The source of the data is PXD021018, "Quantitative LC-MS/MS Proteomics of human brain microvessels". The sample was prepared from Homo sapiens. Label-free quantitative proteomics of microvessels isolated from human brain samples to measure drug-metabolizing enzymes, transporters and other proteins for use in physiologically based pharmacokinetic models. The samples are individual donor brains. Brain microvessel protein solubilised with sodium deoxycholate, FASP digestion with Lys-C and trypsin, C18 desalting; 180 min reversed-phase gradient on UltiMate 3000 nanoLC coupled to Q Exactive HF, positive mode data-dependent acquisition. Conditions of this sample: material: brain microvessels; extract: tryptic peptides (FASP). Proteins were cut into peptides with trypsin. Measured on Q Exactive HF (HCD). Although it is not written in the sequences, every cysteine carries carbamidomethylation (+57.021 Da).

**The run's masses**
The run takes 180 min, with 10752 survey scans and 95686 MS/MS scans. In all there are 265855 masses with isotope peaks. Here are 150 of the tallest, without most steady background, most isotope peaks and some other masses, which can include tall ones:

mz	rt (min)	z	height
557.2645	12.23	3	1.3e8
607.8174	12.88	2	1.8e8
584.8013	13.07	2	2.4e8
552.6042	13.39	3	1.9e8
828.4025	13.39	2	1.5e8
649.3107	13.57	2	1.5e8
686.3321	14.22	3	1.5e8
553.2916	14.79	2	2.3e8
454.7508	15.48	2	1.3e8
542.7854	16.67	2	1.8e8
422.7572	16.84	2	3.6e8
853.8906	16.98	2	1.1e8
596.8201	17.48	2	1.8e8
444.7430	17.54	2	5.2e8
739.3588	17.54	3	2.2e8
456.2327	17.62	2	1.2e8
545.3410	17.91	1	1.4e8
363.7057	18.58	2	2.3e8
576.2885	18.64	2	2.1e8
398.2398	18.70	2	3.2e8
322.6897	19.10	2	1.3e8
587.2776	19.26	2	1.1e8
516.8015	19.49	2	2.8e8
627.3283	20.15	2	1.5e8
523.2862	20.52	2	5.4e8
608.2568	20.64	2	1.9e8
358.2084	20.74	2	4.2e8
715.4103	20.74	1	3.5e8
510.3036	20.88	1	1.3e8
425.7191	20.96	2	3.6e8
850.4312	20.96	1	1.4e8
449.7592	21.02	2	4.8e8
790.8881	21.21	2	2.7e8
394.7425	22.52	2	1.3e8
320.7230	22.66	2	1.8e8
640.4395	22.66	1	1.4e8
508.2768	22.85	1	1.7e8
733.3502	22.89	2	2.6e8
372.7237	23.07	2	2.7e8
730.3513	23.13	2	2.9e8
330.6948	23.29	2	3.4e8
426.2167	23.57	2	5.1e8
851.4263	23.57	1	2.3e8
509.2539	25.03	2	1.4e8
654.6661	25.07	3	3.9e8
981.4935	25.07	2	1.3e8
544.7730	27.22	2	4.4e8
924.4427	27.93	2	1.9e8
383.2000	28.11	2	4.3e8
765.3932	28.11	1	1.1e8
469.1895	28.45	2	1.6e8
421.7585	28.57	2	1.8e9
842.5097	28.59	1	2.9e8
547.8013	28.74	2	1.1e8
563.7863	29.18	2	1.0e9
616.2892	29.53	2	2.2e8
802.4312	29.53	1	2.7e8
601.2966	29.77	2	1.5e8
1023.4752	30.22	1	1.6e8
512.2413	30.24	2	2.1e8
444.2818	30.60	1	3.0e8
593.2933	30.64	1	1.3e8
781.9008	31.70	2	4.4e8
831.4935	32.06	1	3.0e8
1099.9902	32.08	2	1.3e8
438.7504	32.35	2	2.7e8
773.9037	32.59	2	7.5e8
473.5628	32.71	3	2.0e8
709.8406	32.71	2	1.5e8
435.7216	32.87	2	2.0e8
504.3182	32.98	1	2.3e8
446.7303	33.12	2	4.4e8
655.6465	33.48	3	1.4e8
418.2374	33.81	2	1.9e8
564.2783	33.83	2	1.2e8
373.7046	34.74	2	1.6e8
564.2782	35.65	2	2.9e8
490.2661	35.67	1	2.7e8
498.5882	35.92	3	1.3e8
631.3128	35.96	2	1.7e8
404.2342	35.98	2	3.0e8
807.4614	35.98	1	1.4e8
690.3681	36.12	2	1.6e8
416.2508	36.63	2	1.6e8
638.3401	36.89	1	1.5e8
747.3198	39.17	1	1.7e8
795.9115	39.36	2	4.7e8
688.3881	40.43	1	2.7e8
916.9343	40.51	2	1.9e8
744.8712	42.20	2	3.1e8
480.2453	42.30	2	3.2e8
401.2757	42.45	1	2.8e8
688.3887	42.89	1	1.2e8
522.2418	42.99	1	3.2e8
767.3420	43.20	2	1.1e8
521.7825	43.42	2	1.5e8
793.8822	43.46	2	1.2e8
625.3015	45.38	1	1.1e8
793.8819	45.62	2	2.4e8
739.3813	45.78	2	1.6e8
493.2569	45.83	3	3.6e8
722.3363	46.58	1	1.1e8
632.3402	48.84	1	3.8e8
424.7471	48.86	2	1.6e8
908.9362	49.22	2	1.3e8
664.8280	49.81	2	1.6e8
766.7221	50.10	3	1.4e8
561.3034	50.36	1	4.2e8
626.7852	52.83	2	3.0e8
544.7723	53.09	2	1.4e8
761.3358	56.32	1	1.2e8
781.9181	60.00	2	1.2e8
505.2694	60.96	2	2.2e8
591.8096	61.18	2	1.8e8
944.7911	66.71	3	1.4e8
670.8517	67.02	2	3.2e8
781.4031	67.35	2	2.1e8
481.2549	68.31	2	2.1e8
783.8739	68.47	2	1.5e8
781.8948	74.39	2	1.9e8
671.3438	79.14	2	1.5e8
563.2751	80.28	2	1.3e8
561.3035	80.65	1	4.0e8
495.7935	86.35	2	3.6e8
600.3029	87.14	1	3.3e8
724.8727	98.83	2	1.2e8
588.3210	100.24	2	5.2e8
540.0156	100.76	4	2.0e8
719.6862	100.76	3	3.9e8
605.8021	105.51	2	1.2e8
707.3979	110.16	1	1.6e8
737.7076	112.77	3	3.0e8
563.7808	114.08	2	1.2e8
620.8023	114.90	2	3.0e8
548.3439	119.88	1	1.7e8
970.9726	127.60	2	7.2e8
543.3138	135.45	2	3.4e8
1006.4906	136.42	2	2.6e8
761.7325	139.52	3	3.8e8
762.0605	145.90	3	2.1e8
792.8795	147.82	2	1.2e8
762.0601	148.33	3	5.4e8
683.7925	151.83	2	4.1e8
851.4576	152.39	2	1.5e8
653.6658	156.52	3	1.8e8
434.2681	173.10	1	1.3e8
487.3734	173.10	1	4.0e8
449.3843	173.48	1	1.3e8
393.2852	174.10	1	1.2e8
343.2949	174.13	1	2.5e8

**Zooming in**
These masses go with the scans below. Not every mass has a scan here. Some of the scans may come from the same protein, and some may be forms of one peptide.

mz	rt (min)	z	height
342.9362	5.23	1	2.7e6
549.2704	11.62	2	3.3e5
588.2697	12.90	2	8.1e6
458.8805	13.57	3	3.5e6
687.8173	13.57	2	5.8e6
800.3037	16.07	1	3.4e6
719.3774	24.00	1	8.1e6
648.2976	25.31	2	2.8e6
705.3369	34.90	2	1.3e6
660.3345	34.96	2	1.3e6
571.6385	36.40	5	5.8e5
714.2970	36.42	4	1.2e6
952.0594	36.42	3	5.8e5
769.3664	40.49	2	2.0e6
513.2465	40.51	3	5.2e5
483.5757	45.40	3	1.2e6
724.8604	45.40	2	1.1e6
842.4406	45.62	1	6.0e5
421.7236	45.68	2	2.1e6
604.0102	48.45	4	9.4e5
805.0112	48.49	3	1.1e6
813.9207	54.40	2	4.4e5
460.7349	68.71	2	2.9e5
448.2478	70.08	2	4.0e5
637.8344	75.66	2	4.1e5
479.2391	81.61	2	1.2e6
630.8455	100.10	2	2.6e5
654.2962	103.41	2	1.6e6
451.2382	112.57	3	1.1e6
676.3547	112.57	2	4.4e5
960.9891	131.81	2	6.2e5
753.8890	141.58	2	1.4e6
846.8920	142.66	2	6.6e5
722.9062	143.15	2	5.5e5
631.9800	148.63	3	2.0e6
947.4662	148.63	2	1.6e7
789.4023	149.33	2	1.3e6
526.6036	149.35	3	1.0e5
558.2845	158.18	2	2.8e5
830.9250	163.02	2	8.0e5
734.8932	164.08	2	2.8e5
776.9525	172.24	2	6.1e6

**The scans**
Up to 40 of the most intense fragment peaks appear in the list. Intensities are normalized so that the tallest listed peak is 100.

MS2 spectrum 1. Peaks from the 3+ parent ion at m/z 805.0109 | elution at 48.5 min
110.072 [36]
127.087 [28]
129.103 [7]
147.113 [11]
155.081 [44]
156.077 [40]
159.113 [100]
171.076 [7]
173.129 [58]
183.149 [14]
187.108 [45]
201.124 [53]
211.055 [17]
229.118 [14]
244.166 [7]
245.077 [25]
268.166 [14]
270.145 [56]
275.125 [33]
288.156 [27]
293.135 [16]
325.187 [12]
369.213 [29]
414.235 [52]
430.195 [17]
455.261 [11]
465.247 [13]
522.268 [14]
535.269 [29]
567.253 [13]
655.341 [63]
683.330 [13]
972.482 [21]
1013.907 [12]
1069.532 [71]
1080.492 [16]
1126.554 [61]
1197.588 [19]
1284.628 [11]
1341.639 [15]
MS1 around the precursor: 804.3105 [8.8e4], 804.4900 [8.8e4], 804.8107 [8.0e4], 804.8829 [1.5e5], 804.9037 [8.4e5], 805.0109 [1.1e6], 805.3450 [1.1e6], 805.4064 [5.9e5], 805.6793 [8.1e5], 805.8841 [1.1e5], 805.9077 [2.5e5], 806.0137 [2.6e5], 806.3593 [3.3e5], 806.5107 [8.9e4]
Sequence: SVTVVEDDEDEDGDDLLHHHH
Confidence: 0.90
Not ruled out: none found
What each peak is: 110.072: imm. H, 156.077: y1, 159.113: a2, 187.108: b2, 270.145: b3-H2O, 275.125: y2-H2O, 288.156: b3, 293.135: y2, 369.213: b4-H2O, 430.195: y3, 567.253: y4, 1013.907: y17 2+, 1080.492: y9

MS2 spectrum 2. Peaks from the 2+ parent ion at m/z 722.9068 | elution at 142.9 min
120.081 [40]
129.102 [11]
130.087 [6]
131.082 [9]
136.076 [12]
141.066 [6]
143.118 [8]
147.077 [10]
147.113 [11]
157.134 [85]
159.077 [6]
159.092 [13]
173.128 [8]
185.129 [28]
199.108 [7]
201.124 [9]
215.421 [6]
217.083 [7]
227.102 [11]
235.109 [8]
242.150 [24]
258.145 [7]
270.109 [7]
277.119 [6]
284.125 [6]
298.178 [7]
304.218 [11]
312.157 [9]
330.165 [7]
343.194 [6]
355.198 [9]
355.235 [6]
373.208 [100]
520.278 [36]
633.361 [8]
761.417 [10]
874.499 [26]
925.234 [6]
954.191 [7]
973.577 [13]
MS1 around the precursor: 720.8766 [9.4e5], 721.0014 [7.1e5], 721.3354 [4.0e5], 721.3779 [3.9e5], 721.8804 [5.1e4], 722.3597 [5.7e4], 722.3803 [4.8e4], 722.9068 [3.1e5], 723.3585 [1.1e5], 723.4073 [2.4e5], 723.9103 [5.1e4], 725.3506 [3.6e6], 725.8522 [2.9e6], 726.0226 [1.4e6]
Sequence: ALGTEVIQLFPEK
Confidence: 0.99
Not ruled out: none found
What each peak is: 120.081: imm. F, 129.102: y1-H2O, 130.087: y1-NH3, 131.082: internal GT-CO, 141.066: internal GT-H2O, 147.113: y1, 157.134: a2, 159.077: internal GT, 185.129: b2, 199.108: internal PE-CO, 227.102: internal PE, 242.150: b3, 258.145: y2-H2O, 312.157: internal TEV-H2O, 330.165: internal TEV, 343.194: b4, 355.198: y3-H2O, 355.235: internal IQL, 373.208: y3, 520.278: y4, 633.361: y5, 761.417: y6, 874.499: y7, 973.577: y8

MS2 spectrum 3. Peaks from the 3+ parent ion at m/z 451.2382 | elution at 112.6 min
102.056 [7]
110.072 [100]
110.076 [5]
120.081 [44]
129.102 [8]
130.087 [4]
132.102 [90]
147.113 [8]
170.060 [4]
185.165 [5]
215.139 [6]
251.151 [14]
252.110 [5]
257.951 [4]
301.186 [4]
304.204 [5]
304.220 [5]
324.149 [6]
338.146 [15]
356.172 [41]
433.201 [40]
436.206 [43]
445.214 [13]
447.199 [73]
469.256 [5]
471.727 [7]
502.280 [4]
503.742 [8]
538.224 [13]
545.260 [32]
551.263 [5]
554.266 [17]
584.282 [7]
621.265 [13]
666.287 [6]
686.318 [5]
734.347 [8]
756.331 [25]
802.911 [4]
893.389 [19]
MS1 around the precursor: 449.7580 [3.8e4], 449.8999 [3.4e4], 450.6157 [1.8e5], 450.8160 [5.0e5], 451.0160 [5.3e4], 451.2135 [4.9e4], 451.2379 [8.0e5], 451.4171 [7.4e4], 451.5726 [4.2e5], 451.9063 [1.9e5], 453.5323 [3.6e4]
Sequence: FAHIDGDHLTLL
Confidence: 0.99
Not ruled out: none found
What each peak is: 110.072: imm. H, 120.081: imm. F, 132.102: y1, 215.139: internal LT, 251.151: internal HI, 356.172: b3, 447.199: b8 2+, 469.256: b4, 503.742: b9 2+, 545.260: b10-H2O 2+, 554.266: b10 2+, 584.282: b5, 756.331: b7, 893.389: b8

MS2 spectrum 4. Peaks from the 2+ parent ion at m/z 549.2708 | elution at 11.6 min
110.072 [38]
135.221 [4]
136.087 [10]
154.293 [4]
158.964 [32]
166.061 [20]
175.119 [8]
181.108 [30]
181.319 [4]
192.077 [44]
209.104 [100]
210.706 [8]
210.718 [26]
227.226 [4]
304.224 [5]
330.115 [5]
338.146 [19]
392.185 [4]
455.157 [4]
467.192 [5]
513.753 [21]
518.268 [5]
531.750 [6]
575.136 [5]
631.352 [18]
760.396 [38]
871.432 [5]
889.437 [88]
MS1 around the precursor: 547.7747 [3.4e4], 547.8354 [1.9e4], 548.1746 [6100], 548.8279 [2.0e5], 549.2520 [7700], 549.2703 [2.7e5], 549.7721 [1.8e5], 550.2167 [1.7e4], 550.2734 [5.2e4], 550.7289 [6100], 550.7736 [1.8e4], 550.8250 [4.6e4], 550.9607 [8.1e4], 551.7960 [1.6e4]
Sequence: AHEELQQSR
Confidence: 0.99
Not ruled out: none found
What each peak is: 110.072: imm. H, 175.119: y1, 181.108: a2, 209.104: b2, 338.146: b3, 467.192: b4, 513.753: y8 2+, 518.268: y4, 631.352: y5, 760.396: y6, 871.432: y7-H2O, 889.437: y7

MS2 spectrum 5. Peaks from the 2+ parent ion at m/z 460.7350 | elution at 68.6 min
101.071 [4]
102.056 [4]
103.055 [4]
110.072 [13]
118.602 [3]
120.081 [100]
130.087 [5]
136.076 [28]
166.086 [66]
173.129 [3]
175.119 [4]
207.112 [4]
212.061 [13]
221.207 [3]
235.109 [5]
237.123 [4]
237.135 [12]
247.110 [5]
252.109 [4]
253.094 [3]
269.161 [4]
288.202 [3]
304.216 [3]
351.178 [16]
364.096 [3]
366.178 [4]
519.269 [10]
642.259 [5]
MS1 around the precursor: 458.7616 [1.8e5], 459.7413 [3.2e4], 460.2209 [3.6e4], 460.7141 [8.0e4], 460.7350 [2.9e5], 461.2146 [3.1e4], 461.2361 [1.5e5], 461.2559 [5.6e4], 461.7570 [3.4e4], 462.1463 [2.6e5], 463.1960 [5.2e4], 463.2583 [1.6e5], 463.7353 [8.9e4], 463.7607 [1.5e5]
Sequence: VHNVSFAF
Confidence: 0.90
Not ruled out: none found
What each peak is: 110.072: imm. H, 120.081: imm. F, 166.086: y1, 207.112: internal SF-CO, 235.109: internal SF, 237.123: y2, 237.135: b2, 252.109: internal HN, 351.178: b3, 366.178: y3-H2O, 519.269: b5-H2O

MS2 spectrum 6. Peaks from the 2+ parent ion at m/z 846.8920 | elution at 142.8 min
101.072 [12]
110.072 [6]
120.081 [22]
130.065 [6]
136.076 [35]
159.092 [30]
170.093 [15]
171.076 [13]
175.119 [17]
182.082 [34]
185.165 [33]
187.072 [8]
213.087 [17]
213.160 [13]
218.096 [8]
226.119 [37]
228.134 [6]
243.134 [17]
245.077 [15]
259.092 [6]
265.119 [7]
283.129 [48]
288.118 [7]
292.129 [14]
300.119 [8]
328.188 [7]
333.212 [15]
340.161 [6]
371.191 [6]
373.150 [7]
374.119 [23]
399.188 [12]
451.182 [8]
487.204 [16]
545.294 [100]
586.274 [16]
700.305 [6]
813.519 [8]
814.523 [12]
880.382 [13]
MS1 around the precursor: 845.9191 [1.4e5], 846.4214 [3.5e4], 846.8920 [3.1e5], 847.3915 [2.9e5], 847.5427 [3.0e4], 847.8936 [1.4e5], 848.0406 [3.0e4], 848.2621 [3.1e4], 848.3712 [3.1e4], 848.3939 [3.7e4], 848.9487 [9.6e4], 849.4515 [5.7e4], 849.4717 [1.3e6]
Sequence: VIDEELNPQWGETY
Confidence: 0.90
Not ruled out: none found
What each peak is: 101.072: imm. Q, 136.076: imm. Y, 159.092: imm. W, 182.082: y1, 185.165: a2, 213.160: b2, 265.119: y2-H2O, 283.129: y2, 288.118: internal GET, 328.188: b3, 340.161: internal NPQ, 373.150: internal WGE, 374.119: internal DEE, 451.182: y4-H2O, 487.204: internal IDEE, 586.274: b5, 880.382: y7

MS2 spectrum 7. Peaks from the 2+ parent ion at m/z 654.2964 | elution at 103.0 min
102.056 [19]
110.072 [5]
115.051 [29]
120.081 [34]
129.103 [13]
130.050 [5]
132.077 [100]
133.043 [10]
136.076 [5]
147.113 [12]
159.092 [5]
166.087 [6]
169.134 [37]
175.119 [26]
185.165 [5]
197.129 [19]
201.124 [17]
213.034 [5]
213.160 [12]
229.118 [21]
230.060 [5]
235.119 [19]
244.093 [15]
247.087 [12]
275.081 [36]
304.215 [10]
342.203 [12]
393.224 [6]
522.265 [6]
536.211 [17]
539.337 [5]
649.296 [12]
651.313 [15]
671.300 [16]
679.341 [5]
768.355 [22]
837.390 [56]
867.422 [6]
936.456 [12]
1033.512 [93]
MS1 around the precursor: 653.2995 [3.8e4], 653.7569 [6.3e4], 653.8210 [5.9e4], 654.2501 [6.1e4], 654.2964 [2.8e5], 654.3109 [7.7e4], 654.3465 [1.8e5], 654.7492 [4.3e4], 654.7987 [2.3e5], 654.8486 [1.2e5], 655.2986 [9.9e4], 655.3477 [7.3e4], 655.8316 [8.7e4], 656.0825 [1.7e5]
Sequence: NCPVWEEAFR
Confidence: 0.99
Not ruled out: none found
What each peak is: 102.056: imm. E, 120.081: imm. F, 133.043: imm. C(cam), 159.092: imm. W, 175.119: y1, 247.087: a2, 275.081: b2, 393.224: y3, 522.265: y4, 651.313: y5, 837.390: y6, 936.456: y7, 1033.512: y8

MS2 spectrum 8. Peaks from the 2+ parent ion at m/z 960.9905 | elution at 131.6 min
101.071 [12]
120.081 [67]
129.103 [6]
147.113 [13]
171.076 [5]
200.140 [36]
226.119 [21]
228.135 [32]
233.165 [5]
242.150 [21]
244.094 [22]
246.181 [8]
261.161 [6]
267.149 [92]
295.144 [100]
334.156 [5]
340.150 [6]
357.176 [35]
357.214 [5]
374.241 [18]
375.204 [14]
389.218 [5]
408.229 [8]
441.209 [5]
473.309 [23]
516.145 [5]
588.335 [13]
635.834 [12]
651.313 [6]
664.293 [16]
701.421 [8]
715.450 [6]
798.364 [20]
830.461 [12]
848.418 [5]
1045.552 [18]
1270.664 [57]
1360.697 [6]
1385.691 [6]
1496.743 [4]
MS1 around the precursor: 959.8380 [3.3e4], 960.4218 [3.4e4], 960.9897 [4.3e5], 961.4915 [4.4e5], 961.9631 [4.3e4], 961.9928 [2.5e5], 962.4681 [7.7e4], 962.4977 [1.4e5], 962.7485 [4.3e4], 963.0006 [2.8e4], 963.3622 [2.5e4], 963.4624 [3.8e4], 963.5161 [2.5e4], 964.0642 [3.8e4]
Sequence: FFLQDPQSQELDVQVK
Confidence: 0.99
Not ruled out: none found
What each peak is: 101.071: imm. Q, 120.081: imm. F, 129.103: y1-H2O, 147.113: y1, 200.140: internal VQ-CO, 226.119: internal PQ, 228.135: internal VQ, 233.165: internal FL-CO, 242.150: internal LQ, 244.094: internal QD, 246.181: y2, 261.161: internal FL, 267.149: a2, 295.144: b2, 357.176: internal LQD, 357.214: y3-NH3, 374.241: y3, 389.218: internal FLQ, 408.229: b3, 441.209: internal PQSQ, 473.309: y4, 588.335: y5, 635.834: y11 2+, 651.313: b5, 701.421: y6, 830.461: y7, 1045.552: y9, 1270.664: y11, 1385.691: y12

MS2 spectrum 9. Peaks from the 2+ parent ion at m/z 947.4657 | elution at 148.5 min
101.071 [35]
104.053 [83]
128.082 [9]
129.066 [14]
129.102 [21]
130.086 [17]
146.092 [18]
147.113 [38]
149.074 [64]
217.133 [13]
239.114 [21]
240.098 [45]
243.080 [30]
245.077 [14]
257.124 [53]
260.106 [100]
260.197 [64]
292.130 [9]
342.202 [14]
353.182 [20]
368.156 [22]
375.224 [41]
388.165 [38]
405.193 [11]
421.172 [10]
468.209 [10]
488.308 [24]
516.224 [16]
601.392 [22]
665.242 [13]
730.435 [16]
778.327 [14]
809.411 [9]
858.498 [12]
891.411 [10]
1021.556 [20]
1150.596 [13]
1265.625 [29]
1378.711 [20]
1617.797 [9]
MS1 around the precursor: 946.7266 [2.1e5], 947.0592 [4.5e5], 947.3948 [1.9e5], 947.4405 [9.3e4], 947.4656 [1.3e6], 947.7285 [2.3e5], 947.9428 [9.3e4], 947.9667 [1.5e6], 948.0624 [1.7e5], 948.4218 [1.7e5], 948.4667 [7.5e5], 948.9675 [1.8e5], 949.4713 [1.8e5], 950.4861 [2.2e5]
Sequence: MQQQLDEYQELLDIK
Confidence: 0.99
Not ruled out: none found
What each peak is: 101.071: imm. Q, 104.053: imm. M, 129.102: y1-H2O, 130.086: y1-NH3, 147.113: y1, 243.080: b2-NH3, 245.077: internal DE, 257.124: internal QQ, 260.106: b2, 260.197: y2, 292.130: internal YQ, 342.202: internal LLD, 375.224: y3, 388.165: b3, 421.172: internal EYQ, 488.308: y4, 516.224: b4, 601.392: y5, 730.435: y6, 809.411: y13-NH3 2+, 858.498: y7, 1021.556: y8, 1150.596: y9, 1265.625: y10, 1378.711: y11, 1617.797: y13-NH3

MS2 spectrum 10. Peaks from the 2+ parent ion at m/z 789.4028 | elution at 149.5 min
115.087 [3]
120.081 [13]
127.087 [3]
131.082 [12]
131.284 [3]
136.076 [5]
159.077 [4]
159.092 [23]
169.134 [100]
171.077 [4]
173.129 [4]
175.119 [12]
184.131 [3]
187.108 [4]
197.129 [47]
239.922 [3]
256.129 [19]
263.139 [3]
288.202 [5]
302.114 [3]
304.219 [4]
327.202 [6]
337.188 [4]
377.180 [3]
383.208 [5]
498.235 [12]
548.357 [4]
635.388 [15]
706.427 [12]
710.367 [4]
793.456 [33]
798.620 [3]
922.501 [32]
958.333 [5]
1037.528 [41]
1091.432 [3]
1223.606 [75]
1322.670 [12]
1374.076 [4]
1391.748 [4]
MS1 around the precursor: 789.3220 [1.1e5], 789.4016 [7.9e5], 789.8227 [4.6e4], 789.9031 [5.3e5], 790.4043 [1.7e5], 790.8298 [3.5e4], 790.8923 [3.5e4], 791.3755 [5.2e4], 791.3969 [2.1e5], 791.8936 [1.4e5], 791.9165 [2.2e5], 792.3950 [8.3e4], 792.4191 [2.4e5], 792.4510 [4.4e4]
Sequence: SAPVWDESASFLIR
Confidence: 0.99
Not ruled out: none found
What each peak is: 120.081: imm. F, 131.082: a2, 159.077: b2, 159.092: imm. W, 169.134: internal PV-CO, 175.119: y1, 197.129: internal PV, 256.129: b3, 288.202: y2, 302.114: internal WD, 337.188: b4-H2O, 383.208: internal PVW, 498.235: internal PVWD, 548.357: y4, 635.388: y5, 706.427: y6, 710.367: y12 2+, 793.456: y7, 922.501: y8, 1037.528: y9, 1223.606: y10, 1322.670: y11

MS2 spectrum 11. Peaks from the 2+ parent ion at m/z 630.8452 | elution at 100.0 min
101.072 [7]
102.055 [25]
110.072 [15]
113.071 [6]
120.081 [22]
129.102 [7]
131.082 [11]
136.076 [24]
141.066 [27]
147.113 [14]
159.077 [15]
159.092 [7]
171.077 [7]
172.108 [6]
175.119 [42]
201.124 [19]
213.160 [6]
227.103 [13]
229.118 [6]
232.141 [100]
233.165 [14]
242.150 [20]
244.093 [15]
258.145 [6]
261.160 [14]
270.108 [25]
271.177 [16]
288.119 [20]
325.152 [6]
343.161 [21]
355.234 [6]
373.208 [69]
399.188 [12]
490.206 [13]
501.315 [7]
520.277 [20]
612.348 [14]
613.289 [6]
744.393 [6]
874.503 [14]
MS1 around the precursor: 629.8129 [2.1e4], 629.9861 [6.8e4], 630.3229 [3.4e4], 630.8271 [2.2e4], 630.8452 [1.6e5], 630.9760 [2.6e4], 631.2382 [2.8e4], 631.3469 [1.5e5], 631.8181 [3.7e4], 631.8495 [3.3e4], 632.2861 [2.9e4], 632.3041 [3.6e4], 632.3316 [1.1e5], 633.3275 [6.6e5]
Compared with scan 2, this peptide measures about 184.12 Da lighter. Recurring here: scan 2's y1, y3, y4 and y7. Moved by the same mass: that scan's b4 to 159.077 (b2 here).
Sequence: GTEVIQLFPEK
Confidence: 0.99
Not ruled out: none found
What each peak is: 101.072: imm. Q, 102.055: imm. E, 120.081: imm. F, 129.102: y1-H2O, 131.082: a2, 141.066: b2-H2O, 147.113: y1, 159.077: b2, 258.145: y2-H2O, 270.108: b3-H2O, 288.119: b3, 355.234: internal IQL, 373.208: y3, 520.277: y4, 744.393: y6-NH3, 874.503: y7

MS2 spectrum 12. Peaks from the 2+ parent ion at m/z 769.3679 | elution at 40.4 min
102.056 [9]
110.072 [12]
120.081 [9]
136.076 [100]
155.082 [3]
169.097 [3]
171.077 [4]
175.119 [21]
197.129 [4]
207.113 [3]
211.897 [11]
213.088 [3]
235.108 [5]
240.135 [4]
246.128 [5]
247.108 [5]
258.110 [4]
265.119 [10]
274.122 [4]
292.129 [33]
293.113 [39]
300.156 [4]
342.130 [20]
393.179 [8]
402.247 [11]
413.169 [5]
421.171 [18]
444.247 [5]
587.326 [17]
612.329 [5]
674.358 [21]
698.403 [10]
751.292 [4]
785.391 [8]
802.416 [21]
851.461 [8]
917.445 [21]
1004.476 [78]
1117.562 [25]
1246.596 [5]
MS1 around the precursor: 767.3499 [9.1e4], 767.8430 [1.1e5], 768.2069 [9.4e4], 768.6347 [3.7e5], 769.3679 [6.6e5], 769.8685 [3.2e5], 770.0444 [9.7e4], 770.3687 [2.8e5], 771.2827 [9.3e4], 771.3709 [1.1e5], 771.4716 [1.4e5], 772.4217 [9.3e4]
Sequence: GAYEISDQSGGAGGLR
Confidence: 0.99
Not ruled out: none found
What each peak is: 102.056: imm. E, 136.076: imm. Y, 175.119: y1, 207.113: internal AY-CO, 235.108: internal AY, 265.119: internal YE-CO, 274.122: b3-H2O, 292.129: b3, 293.113: internal YE, 393.179: a4, 402.247: y4, 421.171: b4, 587.326: y7, 674.358: y8, 785.391: y9-NH3, 802.416: y9, 917.445: y10, 1004.476: y11, 1117.562: y12, 1246.596: y13

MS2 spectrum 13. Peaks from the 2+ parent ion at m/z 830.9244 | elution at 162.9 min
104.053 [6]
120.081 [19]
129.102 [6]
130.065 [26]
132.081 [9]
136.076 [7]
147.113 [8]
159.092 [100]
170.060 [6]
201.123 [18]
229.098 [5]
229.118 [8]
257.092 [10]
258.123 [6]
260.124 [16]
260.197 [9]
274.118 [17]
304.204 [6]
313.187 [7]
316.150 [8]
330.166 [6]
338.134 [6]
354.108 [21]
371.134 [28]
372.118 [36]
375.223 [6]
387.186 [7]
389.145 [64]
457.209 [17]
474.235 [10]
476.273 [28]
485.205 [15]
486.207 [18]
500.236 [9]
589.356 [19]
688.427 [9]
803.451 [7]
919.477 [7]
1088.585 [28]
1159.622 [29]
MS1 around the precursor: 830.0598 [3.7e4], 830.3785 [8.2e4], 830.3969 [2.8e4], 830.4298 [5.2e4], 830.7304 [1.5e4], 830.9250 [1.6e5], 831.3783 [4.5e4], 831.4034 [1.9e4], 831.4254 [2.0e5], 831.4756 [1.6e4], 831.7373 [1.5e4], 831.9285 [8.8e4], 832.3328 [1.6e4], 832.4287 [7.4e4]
Sequence: WSDIAGLDDVITDLK
Confidence: 0.99
Not ruled out: none found
What each peak is: 129.102: y1-H2O, 147.113: y1, 159.092: imm. W, 201.123: internal DI-CO, 229.118: internal DI, 260.197: y2, 274.118: b2, 316.150: internal SDI, 330.166: internal ITD, 371.134: b3-H2O, 375.223: y3, 387.186: internal SDIA, 389.145: b3, 476.273: y4, 589.356: y5, 688.427: y6, 803.451: y7, 1088.585: y10, 1159.622: y11

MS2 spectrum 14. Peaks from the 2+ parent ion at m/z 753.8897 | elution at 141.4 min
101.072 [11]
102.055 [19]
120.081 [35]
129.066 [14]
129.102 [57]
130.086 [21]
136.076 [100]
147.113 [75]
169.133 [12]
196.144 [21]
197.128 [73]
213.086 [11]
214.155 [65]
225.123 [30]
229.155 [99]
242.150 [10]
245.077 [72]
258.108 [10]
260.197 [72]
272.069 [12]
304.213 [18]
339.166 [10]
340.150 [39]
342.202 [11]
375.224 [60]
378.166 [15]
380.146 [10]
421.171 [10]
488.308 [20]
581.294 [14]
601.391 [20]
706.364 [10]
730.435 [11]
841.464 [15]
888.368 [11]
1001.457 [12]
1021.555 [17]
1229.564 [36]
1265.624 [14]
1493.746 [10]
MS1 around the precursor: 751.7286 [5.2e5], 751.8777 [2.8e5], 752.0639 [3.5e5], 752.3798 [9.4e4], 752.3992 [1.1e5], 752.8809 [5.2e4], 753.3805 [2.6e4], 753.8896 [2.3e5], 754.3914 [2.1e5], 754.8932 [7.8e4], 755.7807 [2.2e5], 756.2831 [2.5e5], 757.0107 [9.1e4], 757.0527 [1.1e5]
Against scan 9, this peptide measures about 387.15 Da lighter. The peaks in common include scan 9's y1, y2, y3, y4, y5, y6, y8 and y10.
Sequence: QLDEYQELLDIK
Confidence: 0.99
Not ruled out: none found
What each peak is: 101.072: a1, 102.055: imm. E, 129.102: y1-H2O, 130.086: y1-NH3, 136.076: imm. Y, 147.113: y1, 214.155: a2, 225.123: b2-NH3, 242.150: b2, 245.077: internal DE, 258.108: internal QE, 260.197: y2, 339.166: b3-H2O, 340.150: b3-NH3, 342.202: internal LLD, 375.224: y3, 421.171: internal EYQ, 488.308: y4, 601.391: y5, 730.435: y6, 841.464: y7-NH3, 888.368: b7-H2O, 1001.457: b8-H2O, 1021.555: y8, 1229.564: b10-H2O, 1265.624: y10

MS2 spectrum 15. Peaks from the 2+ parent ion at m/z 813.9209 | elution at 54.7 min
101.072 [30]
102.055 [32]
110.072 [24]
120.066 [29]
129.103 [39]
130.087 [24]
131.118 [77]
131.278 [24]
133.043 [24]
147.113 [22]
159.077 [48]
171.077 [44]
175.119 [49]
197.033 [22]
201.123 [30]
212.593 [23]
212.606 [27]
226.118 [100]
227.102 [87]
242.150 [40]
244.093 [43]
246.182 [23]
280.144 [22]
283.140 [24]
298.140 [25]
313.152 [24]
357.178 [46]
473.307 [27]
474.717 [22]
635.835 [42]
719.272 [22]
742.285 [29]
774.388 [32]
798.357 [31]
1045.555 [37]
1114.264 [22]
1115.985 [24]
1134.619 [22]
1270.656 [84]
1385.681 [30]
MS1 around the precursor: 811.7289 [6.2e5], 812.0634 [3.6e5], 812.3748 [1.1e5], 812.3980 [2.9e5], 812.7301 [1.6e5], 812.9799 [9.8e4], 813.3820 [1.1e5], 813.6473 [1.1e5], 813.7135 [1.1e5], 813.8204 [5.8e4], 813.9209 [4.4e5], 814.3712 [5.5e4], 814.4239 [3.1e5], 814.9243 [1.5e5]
Relative to scan 8, this peptide measures about 294.14 Da lighter. Recurring here: scan 8's y1, y2, y4, y9, y11, y11 2+ and y12. Shifted by that mass: scan 8's b5 to 357.178 (b3 here).
Sequence: LQDPQSQELDVQVK
Confidence: 0.90
Not ruled out: none found
What each peak is: 101.072: imm. Q, 102.055: imm. E, 129.103: y1-H2O, 130.087: y1-NH3, 147.113: y1, 242.150: b2, 246.182: y2, 313.152: internal PQS, 357.178: b3, 473.307: y4, 635.835: y11 2+, 1045.555: y9, 1270.656: y11, 1385.681: y12

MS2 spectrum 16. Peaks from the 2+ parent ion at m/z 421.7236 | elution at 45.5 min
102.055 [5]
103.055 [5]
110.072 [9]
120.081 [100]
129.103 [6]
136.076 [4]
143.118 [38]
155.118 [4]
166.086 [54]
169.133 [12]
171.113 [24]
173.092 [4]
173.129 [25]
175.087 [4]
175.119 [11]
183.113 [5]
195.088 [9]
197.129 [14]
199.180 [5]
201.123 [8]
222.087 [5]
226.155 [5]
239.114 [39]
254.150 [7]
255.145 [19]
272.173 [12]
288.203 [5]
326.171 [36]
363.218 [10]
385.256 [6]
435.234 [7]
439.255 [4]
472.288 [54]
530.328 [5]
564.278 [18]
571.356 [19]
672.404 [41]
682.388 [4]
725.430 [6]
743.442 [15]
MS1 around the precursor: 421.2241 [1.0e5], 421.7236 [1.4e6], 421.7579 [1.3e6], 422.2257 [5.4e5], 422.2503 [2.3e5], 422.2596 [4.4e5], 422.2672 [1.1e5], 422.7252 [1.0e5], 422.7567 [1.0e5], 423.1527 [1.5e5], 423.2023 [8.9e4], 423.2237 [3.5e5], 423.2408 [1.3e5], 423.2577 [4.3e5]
Sequence: THPVEIF
Confidence: 0.95
Not ruled out: none found
What each peak is: 102.055: imm. E, 110.072: imm. H, 120.081: imm. F, 166.086: y1, 239.114: b2, 326.171: internal PVE, 435.234: b4, 439.255: internal PVEI, 564.278: b5

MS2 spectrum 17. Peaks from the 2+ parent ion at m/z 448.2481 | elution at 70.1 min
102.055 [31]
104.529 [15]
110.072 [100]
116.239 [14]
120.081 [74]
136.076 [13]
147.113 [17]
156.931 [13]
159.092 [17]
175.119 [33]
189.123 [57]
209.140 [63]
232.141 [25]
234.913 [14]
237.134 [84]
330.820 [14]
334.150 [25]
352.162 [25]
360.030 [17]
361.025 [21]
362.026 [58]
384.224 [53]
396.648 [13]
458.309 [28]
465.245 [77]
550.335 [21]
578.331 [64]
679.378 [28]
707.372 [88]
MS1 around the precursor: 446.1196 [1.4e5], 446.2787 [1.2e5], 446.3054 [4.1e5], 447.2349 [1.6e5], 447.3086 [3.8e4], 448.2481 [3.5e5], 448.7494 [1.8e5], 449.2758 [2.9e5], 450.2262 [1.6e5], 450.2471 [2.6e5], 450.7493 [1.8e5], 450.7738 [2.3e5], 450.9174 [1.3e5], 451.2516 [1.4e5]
Sequence: HVDLLEVA
Confidence: 0.98
Not ruled out: none found
What each peak is: 102.055: imm. E, 110.072: imm. H, 189.123: y2, 209.140: a2, 237.134: b2, 334.150: b3-H2O, 352.162: b3, 465.245: b4, 550.335: a5, 578.331: b5, 679.378: a6, 707.372: b6

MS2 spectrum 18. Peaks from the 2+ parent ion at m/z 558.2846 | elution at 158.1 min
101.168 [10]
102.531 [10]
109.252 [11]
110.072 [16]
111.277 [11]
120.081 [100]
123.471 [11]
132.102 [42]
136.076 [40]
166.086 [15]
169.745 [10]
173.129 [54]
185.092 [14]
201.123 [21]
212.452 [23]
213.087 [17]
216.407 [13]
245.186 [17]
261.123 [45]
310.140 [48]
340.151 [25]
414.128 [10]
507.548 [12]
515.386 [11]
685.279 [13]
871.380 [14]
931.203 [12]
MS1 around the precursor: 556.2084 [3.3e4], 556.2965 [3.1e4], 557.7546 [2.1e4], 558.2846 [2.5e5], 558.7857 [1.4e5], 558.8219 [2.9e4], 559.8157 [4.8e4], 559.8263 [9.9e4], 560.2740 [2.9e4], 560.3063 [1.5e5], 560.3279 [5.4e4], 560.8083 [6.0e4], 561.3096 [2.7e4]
Sequence: DPPDPYVSLL
Confidence: 0.99
Not ruled out: none found
What each peak is: 132.102: y1, 136.076: imm. Y, 185.092: a2, 213.087: b2, 245.186: y2, 310.140: b3, 685.279: b6, 871.380: b8

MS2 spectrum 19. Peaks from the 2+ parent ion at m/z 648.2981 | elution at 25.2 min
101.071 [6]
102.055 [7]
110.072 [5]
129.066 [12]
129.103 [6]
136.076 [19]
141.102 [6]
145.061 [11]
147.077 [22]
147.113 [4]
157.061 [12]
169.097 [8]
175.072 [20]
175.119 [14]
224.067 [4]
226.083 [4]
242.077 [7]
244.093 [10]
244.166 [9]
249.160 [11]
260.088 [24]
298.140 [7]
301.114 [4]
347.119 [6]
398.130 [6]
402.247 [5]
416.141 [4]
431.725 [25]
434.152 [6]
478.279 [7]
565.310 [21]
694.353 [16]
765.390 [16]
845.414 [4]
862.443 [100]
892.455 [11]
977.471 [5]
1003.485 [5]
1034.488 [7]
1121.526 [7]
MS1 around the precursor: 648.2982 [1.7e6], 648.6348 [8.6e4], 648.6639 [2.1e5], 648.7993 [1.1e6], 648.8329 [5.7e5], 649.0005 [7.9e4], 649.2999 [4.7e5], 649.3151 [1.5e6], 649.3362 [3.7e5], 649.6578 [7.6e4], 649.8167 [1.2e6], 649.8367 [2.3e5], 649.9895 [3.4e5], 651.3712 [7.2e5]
Sequence: SSSGDPAEYNLR
Confidence: 0.99
Not ruled out: none found
What each peak is: 102.055: imm. E, 136.076: imm. Y, 141.102: internal PA-CO, 145.061: internal SG, 147.077: a2, 157.061: b2-H2O, 169.097: internal PA, 175.072: b2, 175.119: y1, 242.077: internal SGD-H2O, 244.093: b3-H2O, 260.088: internal SGD, 298.140: internal PAE, 301.114: b4-H2O, 347.119: internal SSGD, 402.247: y3, 416.141: b5-H2O, 431.725: y7 2+, 434.152: b5, 565.310: y4, 694.353: y5, 765.390: y6, 845.414: y7-NH3, 862.443: y7, 977.471: y8, 1034.488: y9, 1121.526: y10

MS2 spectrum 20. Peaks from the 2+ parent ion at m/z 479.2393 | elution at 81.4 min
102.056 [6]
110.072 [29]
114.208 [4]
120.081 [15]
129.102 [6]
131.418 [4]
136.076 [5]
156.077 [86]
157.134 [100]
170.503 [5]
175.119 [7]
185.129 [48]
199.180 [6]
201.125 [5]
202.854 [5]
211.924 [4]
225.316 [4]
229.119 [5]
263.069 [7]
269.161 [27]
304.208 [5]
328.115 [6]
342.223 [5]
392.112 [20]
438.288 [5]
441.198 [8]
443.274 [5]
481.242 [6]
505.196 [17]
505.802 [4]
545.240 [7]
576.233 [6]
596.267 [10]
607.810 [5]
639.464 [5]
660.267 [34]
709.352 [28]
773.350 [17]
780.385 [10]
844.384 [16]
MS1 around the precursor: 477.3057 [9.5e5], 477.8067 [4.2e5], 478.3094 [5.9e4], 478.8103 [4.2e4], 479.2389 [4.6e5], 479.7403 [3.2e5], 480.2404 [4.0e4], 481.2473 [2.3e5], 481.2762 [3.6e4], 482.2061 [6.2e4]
Sequence: LALDM(ox)EIH
Confidence: 0.99
Not ruled out: none found
What each peak is: 102.056: imm. E, 110.072: imm. H, 156.077: y1, 157.134: a2, 185.129: b2, 201.125: internal LD-CO, 229.119: internal LD, 263.069: internal DM(ox), 269.161: y2, 392.112: internal DM(ox)E, 481.242: y4-CH4SO, 505.196: internal LDM(ox)E, 545.240: y4, 596.267: y5-CH4SO, 660.267: y5, 709.352: y6-CH4SO, 773.350: y6, 780.385: y7-CH4SO, 844.384: y7

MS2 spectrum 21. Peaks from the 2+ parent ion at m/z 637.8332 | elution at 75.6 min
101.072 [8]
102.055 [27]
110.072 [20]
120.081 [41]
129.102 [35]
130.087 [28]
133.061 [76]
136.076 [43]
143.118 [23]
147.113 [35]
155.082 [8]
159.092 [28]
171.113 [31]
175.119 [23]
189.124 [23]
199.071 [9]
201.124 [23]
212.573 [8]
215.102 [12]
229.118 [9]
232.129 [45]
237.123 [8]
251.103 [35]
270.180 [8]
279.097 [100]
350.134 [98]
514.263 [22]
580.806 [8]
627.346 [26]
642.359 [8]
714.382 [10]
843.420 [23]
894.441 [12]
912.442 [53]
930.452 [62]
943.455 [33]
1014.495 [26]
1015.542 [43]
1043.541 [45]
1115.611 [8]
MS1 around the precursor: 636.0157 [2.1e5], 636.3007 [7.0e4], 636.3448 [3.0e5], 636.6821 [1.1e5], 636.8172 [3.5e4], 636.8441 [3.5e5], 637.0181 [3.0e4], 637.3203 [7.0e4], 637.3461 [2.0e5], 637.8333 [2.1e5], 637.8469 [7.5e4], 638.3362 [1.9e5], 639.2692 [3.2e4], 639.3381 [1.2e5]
Sequence: RLEDLSESIVN
Confidence: 0.99
Not ruled out: none found
What each peak is: 102.055: imm. E, 133.061: y1, 215.102: y2-NH3, 232.129: y2, 514.263: b4, 627.346: b5, 714.382: b6, 843.420: b7, 912.442: b8-H2O, 930.452: b8, 1015.542: a9, 1043.541: b9

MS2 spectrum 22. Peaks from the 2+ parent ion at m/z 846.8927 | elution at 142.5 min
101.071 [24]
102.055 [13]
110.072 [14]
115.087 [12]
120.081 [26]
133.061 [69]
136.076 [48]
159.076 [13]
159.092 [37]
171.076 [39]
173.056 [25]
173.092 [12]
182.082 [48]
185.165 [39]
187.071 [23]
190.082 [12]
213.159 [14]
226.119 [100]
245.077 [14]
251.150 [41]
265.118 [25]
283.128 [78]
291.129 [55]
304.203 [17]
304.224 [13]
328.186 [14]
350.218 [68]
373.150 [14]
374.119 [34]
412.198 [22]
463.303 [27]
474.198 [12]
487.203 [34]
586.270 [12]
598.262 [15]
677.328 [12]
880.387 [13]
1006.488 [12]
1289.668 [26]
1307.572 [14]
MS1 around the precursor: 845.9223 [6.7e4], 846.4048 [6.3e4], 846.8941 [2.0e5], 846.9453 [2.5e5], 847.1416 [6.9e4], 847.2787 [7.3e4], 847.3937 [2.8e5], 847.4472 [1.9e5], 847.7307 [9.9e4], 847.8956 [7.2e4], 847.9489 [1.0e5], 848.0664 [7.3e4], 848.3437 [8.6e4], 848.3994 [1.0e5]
The same precursor as scan 6 and at about the same time. Shared peaks include that scan's b2, b3, b5, y1, y2 and y7.
Sequence: VIDEELNPQWGETY
Confidence: 0.90
Not ruled out: none found
What each peak is: 101.071: imm. Q, 102.055: imm. E, 136.076: imm. Y, 159.092: imm. W, 182.082: y1, 185.165: a2, 213.159: b2, 265.118: y2-H2O, 283.128: y2, 328.186: b3, 373.150: internal WGE, 374.119: internal DEE, 412.198: internal PQW, 474.198: internal WGET, 487.203: internal IDEE, 586.270: b5, 598.262: internal PQWGE, 880.387: y7

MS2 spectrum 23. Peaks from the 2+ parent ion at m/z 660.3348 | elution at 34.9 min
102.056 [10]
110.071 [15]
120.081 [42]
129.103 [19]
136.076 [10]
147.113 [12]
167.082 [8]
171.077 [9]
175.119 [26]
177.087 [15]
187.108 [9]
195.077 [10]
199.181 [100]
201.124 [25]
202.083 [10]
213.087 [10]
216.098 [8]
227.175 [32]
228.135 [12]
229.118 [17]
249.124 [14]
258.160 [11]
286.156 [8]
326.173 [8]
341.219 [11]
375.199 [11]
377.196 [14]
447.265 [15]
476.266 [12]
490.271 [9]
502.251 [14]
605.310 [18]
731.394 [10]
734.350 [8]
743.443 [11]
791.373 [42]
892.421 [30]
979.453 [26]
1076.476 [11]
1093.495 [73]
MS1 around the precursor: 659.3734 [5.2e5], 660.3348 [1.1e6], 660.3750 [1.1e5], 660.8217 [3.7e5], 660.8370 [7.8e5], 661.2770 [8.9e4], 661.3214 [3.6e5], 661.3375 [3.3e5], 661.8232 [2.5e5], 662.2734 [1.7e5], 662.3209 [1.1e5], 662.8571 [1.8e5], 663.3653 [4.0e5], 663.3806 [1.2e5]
Sequence: LINSTGEEVAMR
Confidence: 0.99
Not ruled out: none found
What each peak is: 102.056: imm. E, 175.119: y1, 199.181: a2, 201.124: internal EV-CO, 202.083: internal NS, 227.175: b2, 228.135: internal IN, 229.118: internal EV, 341.219: b3, 377.196: y3, 476.266: y4, 605.310: y5, 734.350: y6, 791.373: y7, 892.421: y8, 979.453: y9, 1076.476: y10-NH3, 1093.495: y10

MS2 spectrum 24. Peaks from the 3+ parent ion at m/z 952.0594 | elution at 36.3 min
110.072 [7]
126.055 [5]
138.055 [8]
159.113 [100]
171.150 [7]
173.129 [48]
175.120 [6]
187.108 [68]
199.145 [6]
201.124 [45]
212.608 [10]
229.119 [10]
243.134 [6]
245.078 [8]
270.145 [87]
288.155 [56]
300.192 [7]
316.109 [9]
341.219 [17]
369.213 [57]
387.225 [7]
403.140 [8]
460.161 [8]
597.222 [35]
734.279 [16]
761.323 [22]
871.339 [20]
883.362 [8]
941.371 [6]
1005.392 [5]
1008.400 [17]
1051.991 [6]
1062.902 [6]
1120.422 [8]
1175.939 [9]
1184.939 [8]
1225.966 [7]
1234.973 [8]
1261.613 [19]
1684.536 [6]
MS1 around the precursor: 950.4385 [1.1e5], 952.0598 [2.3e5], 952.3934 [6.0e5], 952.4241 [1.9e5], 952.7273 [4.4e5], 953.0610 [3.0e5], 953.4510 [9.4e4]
Compared with scan 1, the neutral mass is about 441.15 Da heavier. The peaks in common include that scan's b2 and b3. Shifted by that mass: scan 1's y1 to 597.222 (y5 here), y2 to 734.279 (y6 here), y3 to 871.339 (y7 here), y4 to 1008.400 (y8 here).
Sequence: SVTVVEDDEDEDGDDLLHHHHGSHC
Confidence: 0.99
Not ruled out: none found
What each peak is: 110.072: imm. H, 159.113: a2, 171.150: internal VV-CO, 173.129: internal VT-CO, 187.108: b2, 199.145: internal VV, 201.124: internal VT, 229.119: internal VE, 245.078: internal ED, 270.145: b3-H2O, 288.155: b3, 300.192: internal VTV, 316.109: y2, 369.213: b4-H2O, 387.225: b4, 403.140: y3, 460.161: y4, 597.222: y5, 734.279: y6, 761.323: y13 2+, 871.339: y7, 883.362: y15 2+, 1005.392: y17 2+, 1008.400: y8, 1062.902: y18 2+, 1120.422: y19 2+, 1175.939: y20-H2O 2+, 1184.939: y20 2+

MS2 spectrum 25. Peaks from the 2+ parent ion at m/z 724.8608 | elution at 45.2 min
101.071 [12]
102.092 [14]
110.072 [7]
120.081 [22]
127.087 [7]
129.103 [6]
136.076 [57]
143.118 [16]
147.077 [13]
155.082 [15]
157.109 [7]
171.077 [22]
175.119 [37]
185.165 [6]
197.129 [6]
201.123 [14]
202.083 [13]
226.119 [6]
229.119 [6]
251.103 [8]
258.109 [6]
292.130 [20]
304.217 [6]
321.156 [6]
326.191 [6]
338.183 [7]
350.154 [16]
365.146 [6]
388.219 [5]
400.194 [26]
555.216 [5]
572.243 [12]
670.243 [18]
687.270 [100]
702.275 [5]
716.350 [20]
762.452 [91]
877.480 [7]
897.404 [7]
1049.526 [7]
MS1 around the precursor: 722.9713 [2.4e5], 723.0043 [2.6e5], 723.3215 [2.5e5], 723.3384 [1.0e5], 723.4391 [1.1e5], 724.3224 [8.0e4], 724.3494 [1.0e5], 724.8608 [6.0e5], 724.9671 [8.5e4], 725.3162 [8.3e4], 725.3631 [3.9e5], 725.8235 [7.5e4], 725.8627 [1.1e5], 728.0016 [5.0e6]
Sequence: RQN(deam)GDDPLLTYR
Confidence: 0.90
Not ruled out: RQ(deam)NGDDPLLTYR, 0.05
What each peak is under the best match: 101.071: imm. Q, 136.076: imm. Y, 157.109: y1-H2O, 175.119: y1, 321.156: y2-NH3, 338.183: y2, 400.194: b3, 555.216: b5-NH3, 572.243: b5, 670.243: b6-NH3, 687.270: b6, 716.350: parent-NH3 2+, 762.452: y6, 877.480: y7, 897.404: b8, 1049.526: y9

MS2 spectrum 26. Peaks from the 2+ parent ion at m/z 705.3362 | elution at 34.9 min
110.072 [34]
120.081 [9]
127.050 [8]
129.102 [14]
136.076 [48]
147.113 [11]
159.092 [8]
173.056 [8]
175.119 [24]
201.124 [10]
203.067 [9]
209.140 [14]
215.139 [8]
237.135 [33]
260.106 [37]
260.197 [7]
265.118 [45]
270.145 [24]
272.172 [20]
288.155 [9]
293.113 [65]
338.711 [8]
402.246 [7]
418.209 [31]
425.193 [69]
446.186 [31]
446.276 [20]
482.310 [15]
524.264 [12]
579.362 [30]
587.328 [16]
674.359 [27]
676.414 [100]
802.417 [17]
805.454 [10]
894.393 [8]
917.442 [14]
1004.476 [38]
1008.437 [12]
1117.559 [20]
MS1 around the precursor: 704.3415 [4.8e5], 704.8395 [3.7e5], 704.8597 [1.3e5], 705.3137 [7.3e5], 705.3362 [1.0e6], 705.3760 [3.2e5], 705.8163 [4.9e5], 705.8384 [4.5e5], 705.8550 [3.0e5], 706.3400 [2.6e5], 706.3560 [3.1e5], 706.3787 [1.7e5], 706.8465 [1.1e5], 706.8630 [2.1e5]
Compared with scan 12, this peptide measures about 128.06 Da lighter. The peaks in common include scan 12's y1, y4, y7, y8, y9, y10, y11 and y12. Moved by the same mass: that scan's b4 to 293.113 (b2 here).
Sequence: YEISDQSGGAGGLR
Confidence: 0.99
Not ruled out: none found
What each peak is: 136.076: imm. Y, 175.119: y1, 265.118: a2, 293.113: b2, 402.246: y4, 587.328: y7, 674.359: y8, 802.417: y9, 917.442: y10, 1004.476: y11, 1008.437: b10, 1117.559: y12

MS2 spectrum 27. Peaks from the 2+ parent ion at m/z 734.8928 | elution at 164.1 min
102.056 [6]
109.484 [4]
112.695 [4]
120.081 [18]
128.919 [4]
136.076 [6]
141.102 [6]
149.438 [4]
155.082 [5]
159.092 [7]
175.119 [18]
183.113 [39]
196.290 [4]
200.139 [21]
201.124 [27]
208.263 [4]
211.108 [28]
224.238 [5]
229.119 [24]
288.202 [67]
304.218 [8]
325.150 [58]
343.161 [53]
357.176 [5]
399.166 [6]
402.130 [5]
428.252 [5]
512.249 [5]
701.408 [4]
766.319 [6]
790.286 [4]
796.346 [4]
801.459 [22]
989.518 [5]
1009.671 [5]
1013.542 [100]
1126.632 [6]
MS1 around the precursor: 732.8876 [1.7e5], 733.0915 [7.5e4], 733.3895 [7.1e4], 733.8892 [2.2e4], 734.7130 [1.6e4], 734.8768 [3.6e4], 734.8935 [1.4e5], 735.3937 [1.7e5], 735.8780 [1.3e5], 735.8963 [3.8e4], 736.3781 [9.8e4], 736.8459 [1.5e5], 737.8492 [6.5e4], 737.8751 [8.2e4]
Sequence: EVNIPDWIVDLR
Confidence: 0.99
Not ruled out: none found
What each peak is: 102.056: a1, 159.092: imm. W, 175.119: y1, 201.124: a2, 211.108: b2-H2O, 229.119: b2, 288.202: y2, 325.150: b3-H2O, 343.161: b3, 399.166: internal PDW, 512.249: internal IPDW, 801.459: y6, 1013.542: y8, 1126.632: y9

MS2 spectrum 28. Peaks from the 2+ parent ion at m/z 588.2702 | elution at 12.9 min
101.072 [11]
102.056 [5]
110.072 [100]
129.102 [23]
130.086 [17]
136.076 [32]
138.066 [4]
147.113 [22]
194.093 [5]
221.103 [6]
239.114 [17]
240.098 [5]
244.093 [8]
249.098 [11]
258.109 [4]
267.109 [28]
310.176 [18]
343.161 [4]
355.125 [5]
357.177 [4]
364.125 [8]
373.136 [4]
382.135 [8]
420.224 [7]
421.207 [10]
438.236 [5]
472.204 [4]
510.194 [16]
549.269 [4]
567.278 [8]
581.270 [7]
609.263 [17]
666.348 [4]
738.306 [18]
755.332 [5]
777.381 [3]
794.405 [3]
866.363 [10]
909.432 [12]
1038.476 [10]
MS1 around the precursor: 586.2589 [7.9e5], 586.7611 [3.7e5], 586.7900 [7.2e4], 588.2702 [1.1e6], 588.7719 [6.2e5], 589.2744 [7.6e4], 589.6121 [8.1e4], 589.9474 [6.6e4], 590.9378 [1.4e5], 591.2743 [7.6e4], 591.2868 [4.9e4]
Sequence: HEDQVEQYK
Confidence: 0.99
Not ruled out: none found
What each peak is: 101.072: imm. Q, 102.056: imm. E, 110.072: imm. H, 129.102: y1-H2O, 130.086: y1-NH3, 136.076: imm. Y, 147.113: y1, 239.114: a2, 240.098: internal EQ-H2O, 244.093: internal DQ, 249.098: b2-H2O, 258.109: internal EQ, 267.109: b2, 310.176: y2, 343.161: internal DQV, 355.125: internal EDQ-H2O, 357.177: internal QVE, 364.125: b3-H2O, 373.136: internal EDQ, 382.135: b3, 420.224: y3-H2O, 421.207: y3-NH3, 438.236: y3, 472.204: internal EDQV, 510.194: b4, 549.269: y4-H2O, 567.278: y4, 581.270: a5, 609.263: b5, 666.348: y5, 738.306: b6, 777.381: y6-NH3, 794.405: y6, 866.363: b7, 909.432: y7, 1038.476: y8

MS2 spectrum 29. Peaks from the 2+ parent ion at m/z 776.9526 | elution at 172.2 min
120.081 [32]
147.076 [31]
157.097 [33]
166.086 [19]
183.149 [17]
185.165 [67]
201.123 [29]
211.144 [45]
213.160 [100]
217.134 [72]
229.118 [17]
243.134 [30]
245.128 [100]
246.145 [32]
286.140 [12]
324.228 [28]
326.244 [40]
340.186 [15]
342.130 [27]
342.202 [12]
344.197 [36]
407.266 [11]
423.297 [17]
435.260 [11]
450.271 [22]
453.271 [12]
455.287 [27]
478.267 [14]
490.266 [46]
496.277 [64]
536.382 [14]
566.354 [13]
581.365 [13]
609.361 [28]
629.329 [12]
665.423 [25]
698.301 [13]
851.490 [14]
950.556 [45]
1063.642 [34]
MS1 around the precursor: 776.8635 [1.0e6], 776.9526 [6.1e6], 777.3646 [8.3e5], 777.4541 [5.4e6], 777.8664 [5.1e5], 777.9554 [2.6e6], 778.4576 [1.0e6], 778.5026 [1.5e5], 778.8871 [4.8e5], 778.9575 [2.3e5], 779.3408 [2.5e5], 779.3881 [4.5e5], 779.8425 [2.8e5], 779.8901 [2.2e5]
Sequence: VILEPLIGDLPFVGA
Confidence: 0.99
Not ruled out: none found
What each peak is: 120.081: imm. F, 147.076: y2, 185.165: a2, 213.160: b2, 246.145: y3, 286.140: internal IGD, 324.228: internal PLI, 326.244: b3, 340.186: internal LEP, 344.197: internal PFV, 453.271: internal ILEP, 455.287: b4, 490.266: y5, 496.277: internal PLIGD, 609.361: internal PLIGDL, 665.423: b6, 950.556: b9, 1063.642: b10

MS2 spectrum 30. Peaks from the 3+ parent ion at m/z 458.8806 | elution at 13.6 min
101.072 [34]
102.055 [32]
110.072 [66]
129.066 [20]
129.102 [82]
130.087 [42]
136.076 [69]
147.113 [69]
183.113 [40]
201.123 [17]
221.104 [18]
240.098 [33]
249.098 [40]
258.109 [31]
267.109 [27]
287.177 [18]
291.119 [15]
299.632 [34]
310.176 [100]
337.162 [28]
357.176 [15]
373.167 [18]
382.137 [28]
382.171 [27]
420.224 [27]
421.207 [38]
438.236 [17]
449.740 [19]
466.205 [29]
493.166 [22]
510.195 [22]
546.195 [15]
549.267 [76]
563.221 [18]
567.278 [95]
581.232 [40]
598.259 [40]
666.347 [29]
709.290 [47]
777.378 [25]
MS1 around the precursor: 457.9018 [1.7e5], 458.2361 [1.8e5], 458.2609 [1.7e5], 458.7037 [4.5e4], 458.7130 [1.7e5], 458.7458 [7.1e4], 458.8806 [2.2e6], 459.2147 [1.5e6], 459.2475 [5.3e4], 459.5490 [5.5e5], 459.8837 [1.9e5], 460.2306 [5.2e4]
Relative to scan 28, this peptide measures about 199.09 Da heavier. Shared peaks include scan 28's y1, y2, y3, y4 and y5. Shifted by that mass: scan 28's b2 to 466.205 (b4 here), b3 to 581.232 (b5 here), b4 to 709.290 (b6 here).
Sequence: AQHEDQVEQYK
Confidence: 0.99
Not ruled out: none found
What each peak is: 101.072: imm. Q, 102.055: imm. E, 110.072: imm. H, 129.102: y1-H2O, 130.087: y1-NH3, 136.076: imm. Y, 147.113: y1, 240.098: internal EQ-H2O, 249.098: internal HE-H2O, 258.109: internal EQ, 267.109: internal HE, 291.119: b5 2+, 310.176: y2, 337.162: b3, 357.176: internal QVE, 382.137: internal HED, 420.224: y3-H2O, 421.207: y3-NH3, 438.236: y3, 466.205: b4, 510.195: internal QHED, 549.267: y4-H2O, 563.221: b5-H2O, 567.278: y4, 581.232: b5, 666.347: y5, 709.290: b6, 777.378: y6-NH3

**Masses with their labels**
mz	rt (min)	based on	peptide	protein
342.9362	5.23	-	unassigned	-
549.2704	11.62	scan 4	AHEELQQSR	LMNA
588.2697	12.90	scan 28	HEDQVEQYK	LMNA
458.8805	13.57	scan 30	AQHEDQVEQYK	LMNA
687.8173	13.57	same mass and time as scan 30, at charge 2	AQHEDQVEQYK	LMNA
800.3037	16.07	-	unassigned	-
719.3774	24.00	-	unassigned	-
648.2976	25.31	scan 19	SSSGDPAEYNLR	LMNA
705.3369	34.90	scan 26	YEISDQSGGAGGLR	TMED10
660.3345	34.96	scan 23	LINSTGEEVAMR	LMNA
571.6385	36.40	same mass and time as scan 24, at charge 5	SVTVVEDDEDEDGDDLLHHHHGSHC	LMNA
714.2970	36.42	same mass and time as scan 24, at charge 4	SVTVVEDDEDEDGDDLLHHHHGSHC	LMNA
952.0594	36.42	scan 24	SVTVVEDDEDEDGDDLLHHHHGSHC	LMNA
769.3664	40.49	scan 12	GAYEISDQSGGAGGLR	TMED10
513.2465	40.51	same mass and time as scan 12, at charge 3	GAYEISDQSGGAGGLR	TMED10
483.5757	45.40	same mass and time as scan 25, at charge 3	RQN(deam)GDDPLLTYR (site uncertain)	LMNA
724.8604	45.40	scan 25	RQN(deam)GDDPLLTYR (site uncertain)	LMNA
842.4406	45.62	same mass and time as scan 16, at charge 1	THPVEIF	DHX15
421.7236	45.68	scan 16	THPVEIF	DHX15
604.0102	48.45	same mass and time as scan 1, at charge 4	SVTVVEDDEDEDGDDLLHHHH	LMNA
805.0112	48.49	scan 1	SVTVVEDDEDEDGDDLLHHHH	LMNA
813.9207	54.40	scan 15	LQDPQSQELDVQVK	ESYT1
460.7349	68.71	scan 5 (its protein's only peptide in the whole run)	VHNVSFAF	PARVB (rests on one peptide)
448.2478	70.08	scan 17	HVDLLEVA	ATAD1
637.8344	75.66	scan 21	RLEDLSESIVN	TMED10
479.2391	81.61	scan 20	LALDM(ox)EIH	LMNA
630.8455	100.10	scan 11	GTEVIQLFPEK	AIFM1
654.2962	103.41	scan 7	NCPVWEEAFR	ESYT1
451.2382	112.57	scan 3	FAHIDGDHLTLL	DHX15
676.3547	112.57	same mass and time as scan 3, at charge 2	FAHIDGDHLTLL	DHX15
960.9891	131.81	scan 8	FFLQDPQSQELDVQVK	ESYT1
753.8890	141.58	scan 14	QLDEYQELLDIK	LMNA
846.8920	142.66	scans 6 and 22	VIDEELNPQWGETY	ESYT1
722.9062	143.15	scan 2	ALGTEVIQLFPEK	AIFM1
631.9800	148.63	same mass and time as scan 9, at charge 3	MQQQLDEYQELLDIK	LMNA
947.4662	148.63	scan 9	MQQQLDEYQELLDIK	LMNA
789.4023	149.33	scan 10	SAPVWDESASFLIR	ESYT1
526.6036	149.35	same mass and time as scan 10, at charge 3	SAPVWDESASFLIR	ESYT1
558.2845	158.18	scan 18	DPPDPYVSLL	ESYT1
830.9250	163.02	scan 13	WSDIAGLDDVITDLK	ATAD1
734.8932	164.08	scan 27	EVNIPDWIVDLR	LAS1L
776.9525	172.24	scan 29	VILEPLIGDLPFVGA	ESYT1

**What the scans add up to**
- Scans 1, 4, 9, 14, 19, 20, 23, 24, 25, 28 and 30: 11 peptides of Prelamin-A/C (LMNA, P02545). These scans cover residues 250-260, 288-296, 352-374, 471-482, 530-541 and 546-582 of its 664 residues.
- Scans 2 and 11: 2 peptides of Apoptosis-inducing factor 1, mitochondrial (AIFM1, O95831). These scans cover residues 325-337 of its 613 residues.
- Scans 3 and 16: 2 peptides of ATP-dependent RNA helicase DHX15 (DHX15, O43143). These scans cover residues 316-322 and 617-628 of its 795 residues.
- Scans 6, 7, 8, 10, 15, 18, 22 and 29: 7 peptides of Extended synaptotagmin-1 (ESYT1, Q9BSJ8). These scans cover residues 245-259, 373-386, 521-546, 841-854 and 1004-1013 of its 1104 residues.
- Scans 12, 21 and 26: 3 peptides of Transmembrane emp24 domain-containing protein 10 (TMED10, P49755). These scans cover residues 56-71 and 153-163 of its 219 residues.
- Scans 13 and 17: 2 peptides of Outer mitochondrial transmembrane helix translocase (ATAD1, Q8NBU5). These scans cover residues 90-104 and 281-288 of its 361 residues.